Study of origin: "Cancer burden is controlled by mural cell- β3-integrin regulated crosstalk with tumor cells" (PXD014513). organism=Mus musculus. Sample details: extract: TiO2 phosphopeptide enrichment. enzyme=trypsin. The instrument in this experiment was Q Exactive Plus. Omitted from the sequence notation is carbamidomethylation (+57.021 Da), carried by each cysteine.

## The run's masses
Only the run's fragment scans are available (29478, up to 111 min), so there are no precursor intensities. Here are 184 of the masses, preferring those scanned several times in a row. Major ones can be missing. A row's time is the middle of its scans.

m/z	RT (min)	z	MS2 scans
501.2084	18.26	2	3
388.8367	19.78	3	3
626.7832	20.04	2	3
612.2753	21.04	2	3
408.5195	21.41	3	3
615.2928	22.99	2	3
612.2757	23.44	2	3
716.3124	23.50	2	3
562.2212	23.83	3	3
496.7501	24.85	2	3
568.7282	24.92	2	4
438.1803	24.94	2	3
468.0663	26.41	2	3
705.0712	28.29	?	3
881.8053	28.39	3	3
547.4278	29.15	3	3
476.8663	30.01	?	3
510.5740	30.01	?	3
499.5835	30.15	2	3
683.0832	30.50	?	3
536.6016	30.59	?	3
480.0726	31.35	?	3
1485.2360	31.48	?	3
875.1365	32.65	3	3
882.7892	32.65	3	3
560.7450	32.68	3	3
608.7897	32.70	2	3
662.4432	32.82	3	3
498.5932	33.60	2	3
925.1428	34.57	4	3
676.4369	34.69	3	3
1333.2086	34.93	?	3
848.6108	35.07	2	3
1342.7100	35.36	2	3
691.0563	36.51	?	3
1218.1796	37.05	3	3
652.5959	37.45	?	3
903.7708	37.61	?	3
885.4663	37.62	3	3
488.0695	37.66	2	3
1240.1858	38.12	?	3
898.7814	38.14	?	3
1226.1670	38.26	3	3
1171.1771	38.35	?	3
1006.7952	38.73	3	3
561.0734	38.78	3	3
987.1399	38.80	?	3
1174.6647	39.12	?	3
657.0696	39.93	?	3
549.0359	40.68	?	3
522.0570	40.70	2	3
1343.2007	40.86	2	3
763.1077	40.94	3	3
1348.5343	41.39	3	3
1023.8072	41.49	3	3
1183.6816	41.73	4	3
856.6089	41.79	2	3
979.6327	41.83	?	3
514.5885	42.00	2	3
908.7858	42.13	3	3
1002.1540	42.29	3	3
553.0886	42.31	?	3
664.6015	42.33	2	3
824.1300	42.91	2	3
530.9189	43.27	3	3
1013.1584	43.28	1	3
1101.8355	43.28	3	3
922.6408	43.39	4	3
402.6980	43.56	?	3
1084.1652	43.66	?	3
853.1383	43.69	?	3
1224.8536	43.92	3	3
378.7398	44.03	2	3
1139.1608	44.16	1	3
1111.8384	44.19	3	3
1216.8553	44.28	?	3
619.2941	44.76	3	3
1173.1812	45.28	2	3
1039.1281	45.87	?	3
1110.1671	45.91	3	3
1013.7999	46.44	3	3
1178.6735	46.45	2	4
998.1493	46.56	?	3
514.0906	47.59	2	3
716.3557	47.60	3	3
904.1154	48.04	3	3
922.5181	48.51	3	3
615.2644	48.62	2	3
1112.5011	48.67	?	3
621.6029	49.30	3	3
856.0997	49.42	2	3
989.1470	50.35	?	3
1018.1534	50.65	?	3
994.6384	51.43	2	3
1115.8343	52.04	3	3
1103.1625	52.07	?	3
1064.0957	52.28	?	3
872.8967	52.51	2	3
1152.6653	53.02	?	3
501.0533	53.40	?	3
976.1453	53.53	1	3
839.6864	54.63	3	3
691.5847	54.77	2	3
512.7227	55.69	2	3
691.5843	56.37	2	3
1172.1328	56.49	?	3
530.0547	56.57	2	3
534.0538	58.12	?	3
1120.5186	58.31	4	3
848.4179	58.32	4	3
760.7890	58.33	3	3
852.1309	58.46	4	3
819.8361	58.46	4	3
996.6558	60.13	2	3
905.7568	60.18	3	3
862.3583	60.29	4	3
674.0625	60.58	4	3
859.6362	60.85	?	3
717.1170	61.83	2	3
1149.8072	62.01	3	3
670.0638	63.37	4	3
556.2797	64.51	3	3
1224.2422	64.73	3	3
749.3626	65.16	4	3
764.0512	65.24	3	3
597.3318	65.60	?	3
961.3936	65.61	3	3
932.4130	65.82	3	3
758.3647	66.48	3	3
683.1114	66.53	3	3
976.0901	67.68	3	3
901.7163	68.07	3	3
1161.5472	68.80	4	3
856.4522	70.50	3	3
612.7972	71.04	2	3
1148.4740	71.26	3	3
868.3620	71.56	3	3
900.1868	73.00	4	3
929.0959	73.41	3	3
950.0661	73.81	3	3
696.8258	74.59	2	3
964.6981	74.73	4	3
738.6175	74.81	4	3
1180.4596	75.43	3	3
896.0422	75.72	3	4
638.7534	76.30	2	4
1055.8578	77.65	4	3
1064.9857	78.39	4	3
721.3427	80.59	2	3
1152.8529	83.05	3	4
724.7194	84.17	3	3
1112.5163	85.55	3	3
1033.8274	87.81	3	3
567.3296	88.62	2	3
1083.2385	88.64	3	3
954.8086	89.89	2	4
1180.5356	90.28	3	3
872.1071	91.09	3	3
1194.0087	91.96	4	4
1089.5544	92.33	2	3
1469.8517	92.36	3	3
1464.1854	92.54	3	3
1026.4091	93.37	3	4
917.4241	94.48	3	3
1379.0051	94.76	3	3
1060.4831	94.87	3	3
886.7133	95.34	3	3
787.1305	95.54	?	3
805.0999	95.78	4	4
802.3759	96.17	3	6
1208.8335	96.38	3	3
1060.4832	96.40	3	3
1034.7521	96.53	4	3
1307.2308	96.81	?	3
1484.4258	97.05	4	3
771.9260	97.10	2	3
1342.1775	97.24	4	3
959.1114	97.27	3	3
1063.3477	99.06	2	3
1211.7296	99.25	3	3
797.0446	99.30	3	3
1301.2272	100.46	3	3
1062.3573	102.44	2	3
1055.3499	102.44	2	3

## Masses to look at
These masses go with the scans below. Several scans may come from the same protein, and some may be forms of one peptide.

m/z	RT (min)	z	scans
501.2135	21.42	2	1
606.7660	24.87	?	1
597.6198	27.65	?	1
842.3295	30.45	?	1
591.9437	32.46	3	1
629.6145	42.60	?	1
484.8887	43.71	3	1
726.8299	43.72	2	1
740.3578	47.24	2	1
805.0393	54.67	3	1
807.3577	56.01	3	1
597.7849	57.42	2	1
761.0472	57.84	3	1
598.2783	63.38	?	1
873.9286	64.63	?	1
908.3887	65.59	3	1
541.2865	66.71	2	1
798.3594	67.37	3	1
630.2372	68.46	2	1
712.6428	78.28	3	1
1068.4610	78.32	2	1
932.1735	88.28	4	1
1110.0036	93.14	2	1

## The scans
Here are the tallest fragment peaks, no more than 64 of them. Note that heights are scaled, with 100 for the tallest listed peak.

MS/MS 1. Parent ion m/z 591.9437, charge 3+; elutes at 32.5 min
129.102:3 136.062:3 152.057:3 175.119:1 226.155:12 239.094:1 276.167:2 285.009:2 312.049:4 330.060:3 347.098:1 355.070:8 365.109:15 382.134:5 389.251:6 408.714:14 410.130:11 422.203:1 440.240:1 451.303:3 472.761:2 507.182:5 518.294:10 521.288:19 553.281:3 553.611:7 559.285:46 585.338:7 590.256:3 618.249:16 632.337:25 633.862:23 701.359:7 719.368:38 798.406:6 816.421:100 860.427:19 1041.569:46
Peak annotations: 175.119 is y1, 226.155 is internal-PK, 276.167 is y2, 389.251 is y3, 408.714 is y7++, 410.130 is b4-H3PO4, 451.303 is internal-PKPK, 472.761 is y8++, 507.182 is b5-H3PO4, 518.294 is y4, 521.288 is y9++, 559.285 is p-H3PO4+++, 585.338 is y10++, 632.337 is y5, 633.862 is y11++, 701.359 is y6-H2O, 719.368 is y6, 798.406 is y7-H2O, 816.421 is y7, 860.427 is b8-H3PO4, 1041.569 is y9
Hits:
* (pyro)-QDS(ph)NPKPKPSNEITR (prob. 99%)
Protein: Cordon-bleu protein-like 1 (Cobll1, Q3UMF0)

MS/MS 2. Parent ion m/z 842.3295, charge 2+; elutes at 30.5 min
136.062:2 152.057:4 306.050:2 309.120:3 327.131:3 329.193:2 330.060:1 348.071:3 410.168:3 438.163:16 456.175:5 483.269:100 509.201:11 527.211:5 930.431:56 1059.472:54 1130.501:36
Peak annotations: 327.131 is b4-H3PO4, 329.193 is y3, 456.175 is b5-H3PO4, 483.269 is y5, 527.211 is b6-H3PO4, 930.431 is y10, 1059.472 is y11, 1130.501 is y12
Hits:
* EAGS(ph)EAESSSADPGPGR (prob. 90%)
Protein: Ribosomal RNA processing protein 1 homolog A (Rrp1, P56183)

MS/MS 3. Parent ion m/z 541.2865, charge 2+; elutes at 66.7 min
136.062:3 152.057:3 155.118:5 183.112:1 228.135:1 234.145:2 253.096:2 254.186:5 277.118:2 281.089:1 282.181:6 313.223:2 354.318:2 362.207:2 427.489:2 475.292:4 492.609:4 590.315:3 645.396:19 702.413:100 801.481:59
Peak annotations: 183.112 is b2-H3PO4, 228.135 is internal-GGL, 234.145 is y2, 253.096 is a2, 281.089 is b2, 282.181 is b3-H3PO4, 362.207 is y3, 475.292 is y4, 645.396 is y6, 702.413 is y7, 801.481 is y8
Hits:
* S(ph)IVGGLLQSK (prob. 99%)
Protein: Nuclear pore complex protein Nup98-Nup96 (Nup98, Q6PFD9)

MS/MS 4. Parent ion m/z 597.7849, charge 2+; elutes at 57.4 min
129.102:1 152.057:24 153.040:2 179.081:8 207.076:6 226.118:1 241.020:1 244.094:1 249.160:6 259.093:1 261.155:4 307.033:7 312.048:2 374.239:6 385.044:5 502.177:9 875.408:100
Peak annotations: none
Hits: unidentified

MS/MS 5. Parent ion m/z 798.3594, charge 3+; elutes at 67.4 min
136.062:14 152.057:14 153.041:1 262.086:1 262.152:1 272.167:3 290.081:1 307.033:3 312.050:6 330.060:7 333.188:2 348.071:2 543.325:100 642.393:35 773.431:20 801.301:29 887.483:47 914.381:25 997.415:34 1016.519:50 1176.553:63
Peak annotations: 262.086 is internal-TC, 262.152 is y2, 272.167 is y5++, 290.081 is internal-CE, 333.188 is y3, 543.325 is y5, 642.393 is y6, 773.431 is y7, 801.301 is b6, 887.483 is y8, 914.381 is b7, 997.415 is b8-H2O, 1016.519 is y9, 1176.553 is y10
Hits:
* TRS(ph)FDNLTTTCENMVPLASR (prob. 80%)
* T(ph)RSFDNLTTTCENMVPLASR (prob. 20%)
Localization is not certain.
Protein: Phosphatidylinositol-3,5-bisphosphate 3-phosphatase MTMR3 (Mtmr3, Q8K296)

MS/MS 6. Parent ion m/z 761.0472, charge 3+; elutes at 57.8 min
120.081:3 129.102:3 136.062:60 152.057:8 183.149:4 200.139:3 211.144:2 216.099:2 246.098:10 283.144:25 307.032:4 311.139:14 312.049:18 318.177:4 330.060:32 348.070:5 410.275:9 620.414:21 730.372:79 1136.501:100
Peak annotations: 120.081 is imm. F, 129.102 is y1-H2O, 183.149 is internal-PI-CO, 200.139 is internal-AK, 211.144 is internal-PI, 216.099 is internal-TN, 283.144 is a2, 311.139 is b2, 318.177 is y3, 410.275 is internal-PIAK, 620.414 is internal-PIAKPI, 730.372 is y7, 1136.501 is y10
Hits:
* FYTNPIAKPIPQT(ph)PESVGNK (prob. 60%)
Protein: Nuclear pore complex protein Nup98-Nup96 (Nup98, Q6PFD9), if the peptide is right

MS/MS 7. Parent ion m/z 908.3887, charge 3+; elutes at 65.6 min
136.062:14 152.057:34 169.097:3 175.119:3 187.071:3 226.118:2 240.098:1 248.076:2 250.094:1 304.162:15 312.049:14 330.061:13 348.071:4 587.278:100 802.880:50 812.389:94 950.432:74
Peak annotations: 169.097 is internal-AP, 175.119 is y1, 187.071 is b2, 226.118 is internal-PQ, 304.162 is y2, 587.278 is y5, 812.389 is y7
Hits:
* GEEDSDVSLAPAVQQMSS(ph)PQPADER (prob. 45%)
* GEEDSDVSLAPAVQQMS(ph)SPQPADER (prob. 10%)
Localization is not certain.
Protein: RNA-binding protein 20 (Rbm20, Q3UQS8), if the peptide is right

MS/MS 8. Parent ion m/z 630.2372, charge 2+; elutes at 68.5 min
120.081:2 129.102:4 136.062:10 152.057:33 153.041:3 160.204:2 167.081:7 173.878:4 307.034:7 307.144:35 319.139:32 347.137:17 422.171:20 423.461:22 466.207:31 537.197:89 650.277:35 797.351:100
Peak annotations: 120.081 is imm. F, 129.102 is y1-H2O, 307.144 is y2, 422.171 is y3, 537.197 is y4, 650.277 is y5, 797.351 is y6
Hits:
* (pyro)-QSS(ph)PFLDDCK (prob. 80%)
* (pyro)-QS(ph)SPFLDDCK (prob. 20%)
Localization is not certain.
Protein: RNA-binding protein 20 (Rbm20, Q3UQS8)

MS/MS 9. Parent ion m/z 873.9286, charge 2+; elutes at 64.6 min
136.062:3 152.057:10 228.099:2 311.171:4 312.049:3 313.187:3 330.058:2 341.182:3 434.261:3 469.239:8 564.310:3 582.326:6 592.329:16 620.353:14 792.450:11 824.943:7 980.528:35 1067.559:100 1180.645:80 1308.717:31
Peak annotations: 228.099 is b3-H3PO4, 341.182 is b4-H3PO4, 434.261 is y4, 469.239 is b5-H3PO4, 582.326 is b6-H3PO4, 592.329 is y6, 792.450 is y8, 824.943 is p-H3PO4++, 980.528 is y10, 1067.559 is y11, 1180.645 is y12, 1308.717 is y13
Hits:
* TGS(ph)LQLSSTSIGTSSLK (prob. 55%)
* T(ph)GSLQLSSTSIGTSSLK (prob. 40%)
Localization is not certain.
Protein: Cordon-bleu protein-like 1 (Cobll1, Q3UMF0)

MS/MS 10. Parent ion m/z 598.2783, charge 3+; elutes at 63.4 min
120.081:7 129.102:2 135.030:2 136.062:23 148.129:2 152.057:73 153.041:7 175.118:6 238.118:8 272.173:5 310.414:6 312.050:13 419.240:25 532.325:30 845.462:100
Peak annotations: 120.081 is imm. F, 175.118 is y1, 272.173 is y2, 419.240 is y3, 532.325 is y4, 845.462 is y7
Hits:
* HS(ph)LECIQANQIFPR (prob. 90%)
Protein: Phosphatidylinositol-3,5-bisphosphate 3-phosphatase MTMR3 (Mtmr3, Q8K296)

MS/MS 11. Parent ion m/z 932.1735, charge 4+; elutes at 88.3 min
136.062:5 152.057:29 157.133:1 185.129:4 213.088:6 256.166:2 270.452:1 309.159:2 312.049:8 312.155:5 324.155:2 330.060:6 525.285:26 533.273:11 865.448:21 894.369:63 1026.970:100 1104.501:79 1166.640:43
Peak annotations: 157.133 is a2, 185.129 is b2, 213.088 is internal-PD, 256.166 is b3, 312.155 is internal-VPD, 525.285 is b10-H2O++, 533.273 is y4, 894.369 is y7, 1104.501 is y9, 1166.640 is b11
Hits:
* LAALKDEPQTVPDVPSFGDS(ph)PPLS(ph)PIDMDTQER (prob. 40%)
* LAALKDEPQTVPDVPS(ph)FGDSPPLS(ph)PIDMDTQER (prob. 10%)
Localization is not certain.
Protein: Transcription factor JunD (Jund, P15066), if the peptide is right

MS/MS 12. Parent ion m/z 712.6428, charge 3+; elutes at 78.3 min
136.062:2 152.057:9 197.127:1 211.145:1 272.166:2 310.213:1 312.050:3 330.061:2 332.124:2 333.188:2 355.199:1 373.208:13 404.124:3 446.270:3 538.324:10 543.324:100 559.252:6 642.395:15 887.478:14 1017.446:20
Peak annotations: 197.127 is internal-VP, 211.145 is internal-PL, 272.166 is y5++, 310.213 is internal-VPL, 332.124 is b3-H3PO4, 333.188 is y3, 404.124 is internal-CEN, 446.270 is y4, 543.324 is y5, 559.252 is b5-H3PO4, 642.395 is y6, 887.478 is y8
Hits:
* S(ph)FDNLTTTCENMVPLASR (prob. 80%)
Protein: Phosphatidylinositol-3,5-bisphosphate 3-phosphatase MTMR3 (Mtmr3, Q8K296), if the peptide is right

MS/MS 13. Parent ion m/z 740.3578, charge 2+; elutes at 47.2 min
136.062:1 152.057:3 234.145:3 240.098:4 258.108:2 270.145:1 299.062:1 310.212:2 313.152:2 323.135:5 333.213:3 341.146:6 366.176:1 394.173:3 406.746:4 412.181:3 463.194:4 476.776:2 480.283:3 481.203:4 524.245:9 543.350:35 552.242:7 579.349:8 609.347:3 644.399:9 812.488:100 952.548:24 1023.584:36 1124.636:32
Peak annotations: 234.145 is y2, 240.098 is b2-H2O, 258.108 is b2, 270.145 is internal-PAT, 310.212 is internal-PLV, 333.213 is y3, 341.146 is b3-H2O, 406.746 is y8++, 412.181 is b4-H2O, 476.776 is y10-H3PO4++, 480.283 is internal-PATPL, 543.350 is y5, 579.349 is internal-PATPLV, 644.399 is y6, 812.488 is y8, 952.548 is y10-H3PO4, 1023.584 is y11-H3PO4, 1124.636 is y12-H3PO4
Hits:
* EQTAS(ph)APATPLVSK (prob. 99%)
Protein: Cordon-bleu protein-like 1 (Cobll1, Q3UMF0)

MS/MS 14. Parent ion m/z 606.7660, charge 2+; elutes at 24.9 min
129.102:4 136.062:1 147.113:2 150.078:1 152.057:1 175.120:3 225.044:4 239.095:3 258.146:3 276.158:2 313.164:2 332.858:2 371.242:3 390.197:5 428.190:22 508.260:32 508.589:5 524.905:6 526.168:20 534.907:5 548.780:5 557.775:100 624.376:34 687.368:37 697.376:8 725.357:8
Peak annotations: 129.102 is y1-H2O, 147.113 is y1, 258.146 is y2-H2O, 276.158 is y2, 313.164 is b3-H3PO4, 390.197 is y3, 428.190 is b4-H3PO4, 526.168 is b4, 557.775 is p-H3PO4++, 687.368 is y6, 725.357 is b7-H3PO4
Hits:
* RS(ph)SDPSLNEK (prob. 55%)
* RSS(ph)DPSLNEK (prob. 40%)
Localization is not certain.
Protein: Phosphatidylinositol-3,5-bisphosphate 3-phosphatase MTMR3 (Mtmr3, Q8K296)

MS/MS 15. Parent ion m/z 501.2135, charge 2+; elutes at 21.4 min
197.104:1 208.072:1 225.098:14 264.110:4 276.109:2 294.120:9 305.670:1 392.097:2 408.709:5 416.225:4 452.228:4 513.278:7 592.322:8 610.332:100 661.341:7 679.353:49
Peak annotations: 197.104 is a2, 225.098 is b2, 294.120 is b3-H3PO4, 305.670 is y6++, 392.097 is b3, 408.709 is y8-H3PO4++, 416.225 is y4, 452.228 is p-H3PO4++, 513.278 is y5, 592.322 is y6-H2O, 610.332 is y6, 679.353 is y7-H3PO4
Hits:
* SHS(ph)PPGPSR (prob. 99%)
Protein: RNA-binding protein 20 (Rbm20, Q3UQS8)

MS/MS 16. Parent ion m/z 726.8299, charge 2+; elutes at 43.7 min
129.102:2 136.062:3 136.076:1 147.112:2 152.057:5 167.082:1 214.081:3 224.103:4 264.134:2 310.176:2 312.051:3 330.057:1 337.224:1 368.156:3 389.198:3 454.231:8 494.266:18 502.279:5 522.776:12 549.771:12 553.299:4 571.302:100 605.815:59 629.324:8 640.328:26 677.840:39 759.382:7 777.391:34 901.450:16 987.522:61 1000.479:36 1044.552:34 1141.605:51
Peak annotations: 129.102 is y1-H2O, 136.076 is imm. Y, 147.112 is y1, 214.081 is b3-H3PO4, 310.176 is y2, 368.156 is b5-H3PO4, 389.198 is y7++, 454.231 is y4, 494.266 is y9++, 502.279 is internal-PGPLH, 522.776 is y10++, 553.299 is y5, 571.302 is y11++, 605.815 is y12-H3PO4++, 640.328 is y6, 677.840 is p-H3PO4++, 759.382 is y7-H2O, 777.391 is y7, 901.450 is b10-H3PO4, 987.522 is y9, 1044.552 is y10, 1141.605 is y11
Hits:
* SGS(ph)PGPLHSVSGYK (prob. 95%)
Protein: RNA-binding protein 20 (Rbm20, Q3UQS8)

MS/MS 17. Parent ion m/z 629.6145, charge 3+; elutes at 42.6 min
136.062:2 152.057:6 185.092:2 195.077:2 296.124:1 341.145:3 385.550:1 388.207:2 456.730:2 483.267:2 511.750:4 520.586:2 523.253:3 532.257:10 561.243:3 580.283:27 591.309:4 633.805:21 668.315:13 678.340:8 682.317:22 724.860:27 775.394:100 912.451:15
Peak annotations: 185.092 is a2, 195.077 is b2-H2O, 341.145 is b3, 456.730 is y8++, 511.750 is y9-H2O++, 523.253 is b5-H3PO4, 591.309 is y5, 633.805 is y11++, 668.315 is y12-H3PO4++, 678.340 is y6, 724.860 is y13-H3PO4++, 775.394 is y7, 912.451 is y8
Hits:
* DPQLS(ph)PEQHPSSLSER (prob. 90%)
Protein: Cordon-bleu protein-like 1 (Cobll1, Q3UMF0)

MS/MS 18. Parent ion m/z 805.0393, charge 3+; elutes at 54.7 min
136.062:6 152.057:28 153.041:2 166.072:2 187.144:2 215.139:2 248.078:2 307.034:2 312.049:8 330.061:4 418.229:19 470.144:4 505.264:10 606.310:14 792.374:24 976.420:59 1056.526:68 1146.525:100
Peak annotations: 187.144 is a2, 215.139 is b2, 418.229 is y4, 505.264 is y5, 606.310 is y6, 792.374 is y8, 976.420 is y10-H3PO4, 1056.526 is b10, 1146.525 is y12-H3PO4
Hits:
* ITVEKDPDSALGIS(ph)DGETSPSSK (prob. 90%)
Protein: Cordon-bleu protein-like 1 (Cobll1, Q3UMF0)

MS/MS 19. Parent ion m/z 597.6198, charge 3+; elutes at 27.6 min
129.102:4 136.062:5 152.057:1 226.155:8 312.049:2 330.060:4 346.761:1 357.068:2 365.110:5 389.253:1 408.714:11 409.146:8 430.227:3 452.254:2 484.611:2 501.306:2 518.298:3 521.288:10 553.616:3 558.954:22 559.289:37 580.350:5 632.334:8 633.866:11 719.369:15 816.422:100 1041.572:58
Compared with scan 1, this peptide measures about 17.03 Da heavier. Shared peaks include scan 1's y4, y5, y6, y7, y7++, y9, y9++ and y11++.
Peak annotations: 226.155 is internal-PK, 389.253 is y3, 408.714 is y7++, 518.298 is y4, 521.288 is y9++, 632.334 is y5, 633.866 is y11++, 719.369 is y6, 816.422 is y7, 1041.572 is y9
Hits:
* QDS(ph)NPKPKPSNEITR (prob. 99%)
Protein: Cordon-bleu protein-like 1 (Cobll1, Q3UMF0)

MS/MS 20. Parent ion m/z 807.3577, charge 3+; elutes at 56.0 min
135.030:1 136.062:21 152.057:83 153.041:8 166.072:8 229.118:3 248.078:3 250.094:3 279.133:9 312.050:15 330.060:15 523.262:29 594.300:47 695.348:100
Peak annotations: 229.118 is b2, 523.262 is y4, 594.300 is y5, 695.348 is y6
Hits:
* LDELQDKSESLS(ph)DNATAFSNR (prob. 25%)
* LDELQDKSES(ph)LSDNATAFSNR (prob. 20%)
* LDELQDKS(ph)ESLSDNATAFSNR (prob. 15%)
Localization is not certain.
Protein: Vesicle-associated membrane protein 4 (Vamp4, O70480), if the peptide is right

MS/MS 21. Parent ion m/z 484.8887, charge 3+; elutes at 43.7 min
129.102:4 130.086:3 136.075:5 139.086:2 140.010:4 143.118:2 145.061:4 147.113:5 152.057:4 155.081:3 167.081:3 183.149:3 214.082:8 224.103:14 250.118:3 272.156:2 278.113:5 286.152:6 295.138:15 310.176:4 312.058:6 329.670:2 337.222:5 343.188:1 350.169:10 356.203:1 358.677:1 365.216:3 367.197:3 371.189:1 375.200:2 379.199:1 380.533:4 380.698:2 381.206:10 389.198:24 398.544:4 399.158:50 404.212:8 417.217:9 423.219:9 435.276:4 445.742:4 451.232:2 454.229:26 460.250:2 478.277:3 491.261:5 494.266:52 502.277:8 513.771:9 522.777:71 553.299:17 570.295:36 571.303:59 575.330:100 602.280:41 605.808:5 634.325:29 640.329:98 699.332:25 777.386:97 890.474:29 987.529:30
Same neutral mass as scan 16, at another charge and at about the same time. The peaks in common include that scan's y5, y6, y7, y7++, y9, y9++, y10++ and y11++.
Peak annotations: 129.102 is y1-H2O, 130.086 is y1-NH3, 136.075 is imm. Y, 145.061 is b2, 147.113 is y1, 155.081 is internal-PG, 214.082 is b3-H3PO4, 310.176 is y2, 312.058 is b3, 350.169 is y3-NH3, 365.216 is internal-PGPL, 367.197 is y3, 381.206 is y11+++, 389.198 is y7++, 445.742 is y8++, 451.232 is b10-H3PO4++, 454.229 is y4, 494.266 is y9++, 502.277 is internal-PGPLH, 513.771 is y10-H2O++, 522.777 is y10++, 553.299 is y5, 571.303 is y11++, 605.808 is y12-H3PO4++, 634.325 is y13-H3PO4++, 640.329 is y6, 777.386 is y7, 890.474 is y8, 987.529 is y9
Hits:
* SGS(ph)PGPLHSVSGYK (prob. 99%)
Protein: RNA-binding protein 20 (Rbm20, Q3UQS8)

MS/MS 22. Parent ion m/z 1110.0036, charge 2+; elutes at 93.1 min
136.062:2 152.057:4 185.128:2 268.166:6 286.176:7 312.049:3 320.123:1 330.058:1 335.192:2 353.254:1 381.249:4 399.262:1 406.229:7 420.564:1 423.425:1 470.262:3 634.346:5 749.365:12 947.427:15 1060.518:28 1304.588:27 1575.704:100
Peak annotations: 185.128 is b2, 268.166 is b3-H2O, 286.176 is b3, 320.123 is internal-FGD, 335.192 is y3, 381.249 is b4-H2O, 399.262 is b4, 406.229 is y4, 634.346 is y6, 749.365 is y7, 947.427 is y9-H3PO4, 1060.518 is y10-H3PO4, 1304.588 is y12-H3PO4, 1575.704 is y15-H3PO4
Hits:
* LATLFGDVEDLT(ph)DDEVATSK (prob. 99%)
Protein: Protein MCM10 homolog (Mcm10, Q0VBD2)

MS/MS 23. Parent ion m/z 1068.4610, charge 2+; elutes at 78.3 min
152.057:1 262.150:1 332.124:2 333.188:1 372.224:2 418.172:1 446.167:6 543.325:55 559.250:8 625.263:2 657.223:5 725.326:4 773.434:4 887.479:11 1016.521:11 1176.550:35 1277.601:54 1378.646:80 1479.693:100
Peak annotations: 262.150 is y2, 332.124 is b3-H3PO4, 333.188 is y3, 446.167 is b4-H3PO4, 543.325 is y5, 559.250 is b5-H3PO4, 657.223 is b5, 773.434 is y7, 887.479 is y8, 1016.521 is y9, 1176.550 is y10, 1277.601 is y11, 1378.646 is y12, 1479.693 is y13
Hits:
* S(ph)FDNLTTTCENMVPLASR (prob. 99%)
Protein: Phosphatidylinositol-3,5-bisphosphate 3-phosphatase MTMR3 (Mtmr3, Q8K296)

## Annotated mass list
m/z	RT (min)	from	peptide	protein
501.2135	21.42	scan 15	SHS(ph)PPGPSR	Rbm20
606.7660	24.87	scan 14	RS(ph)SDPSLNEK (site uncertain)	Mtmr3
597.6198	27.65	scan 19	QDS(ph)NPKPKPSNEITR	Cobll1
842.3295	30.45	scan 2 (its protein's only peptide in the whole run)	EAGS(ph)EAESSSADPGPGR	Rrp1 (rests on one peptide)
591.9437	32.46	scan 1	(pyro)-QDS(ph)NPKPKPSNEITR	Cobll1
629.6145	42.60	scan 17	DPQLS(ph)PEQHPSSLSER	Cobll1
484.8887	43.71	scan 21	SGS(ph)PGPLHSVSGYK	Rbm20
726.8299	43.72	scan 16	SGS(ph)PGPLHSVSGYK	Rbm20
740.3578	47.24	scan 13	EQTAS(ph)APATPLVSK	Cobll1
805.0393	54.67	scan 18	ITVEKDPDSALGIS(ph)DGETSPSSK	Cobll1
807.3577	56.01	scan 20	LDELQDKSESLS(ph)DNATAFSNR (only a guess)	Vamp4, if the peptide is right
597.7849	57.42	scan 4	unknown	-
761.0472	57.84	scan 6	FYTNPIAKPIPQT(ph)PESVGNK (uncertain)	Nup98, if the peptide is right
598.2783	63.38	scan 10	HS(ph)LECIQANQIFPR	Mtmr3
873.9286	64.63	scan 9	TGS(ph)LQLSSTSIGTSSLK (site uncertain)	Cobll1
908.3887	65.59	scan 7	GEEDSDVSLAPAVQQMSS(ph)PQPADER (only a guess)	Rbm20, if the peptide is right
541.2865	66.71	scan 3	S(ph)IVGGLLQSK	Nup98
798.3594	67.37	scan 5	TRS(ph)FDNLTTTCENMVPLASR (site uncertain)	Mtmr3
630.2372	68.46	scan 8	(pyro)-QSS(ph)PFLDDCK (site uncertain)	Rbm20
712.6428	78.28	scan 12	S(ph)FDNLTTTCENMVPLASR (uncertain)	Mtmr3, if the peptide is right
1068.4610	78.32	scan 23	S(ph)FDNLTTTCENMVPLASR	Mtmr3
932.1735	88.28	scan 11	LAALKDEPQTVPDVPSFGDS(ph)PPLS(ph)PIDMDTQER (only a guess)	Jund, if the peptide is right
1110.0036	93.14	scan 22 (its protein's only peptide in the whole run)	LATLFGDVEDLT(ph)DDEVATSK	Mcm10 (rests on one peptide)

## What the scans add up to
- Scans 1, 9, 13, 17, 18 and 19: 5 peptides of Cordon-bleu protein-like 1 (Cobll1, Q3UMF0). These scans cover residues 296-309, 382-398, 533-555, 792-806 and 989-1004 of its 1273 residues.
- Scans 5, 10, 14 and 23: 4 peptides of Phosphatidylinositol-3,5-bisphosphate 3-phosphatase MTMR3 (Mtmr3, Q8K296). These scans cover residues 7-20 and 611-640 of its 1196 residues. Scan 12 may belong here too.
- Scans 8, 15, 16 and 21: 3 peptides of RNA-binding protein 20 (Rbm20, Q3UQS8). These scans cover residues 649-657, 726-739 and 1036-1045 of its 1199 residues. Scan 7 may belong here too.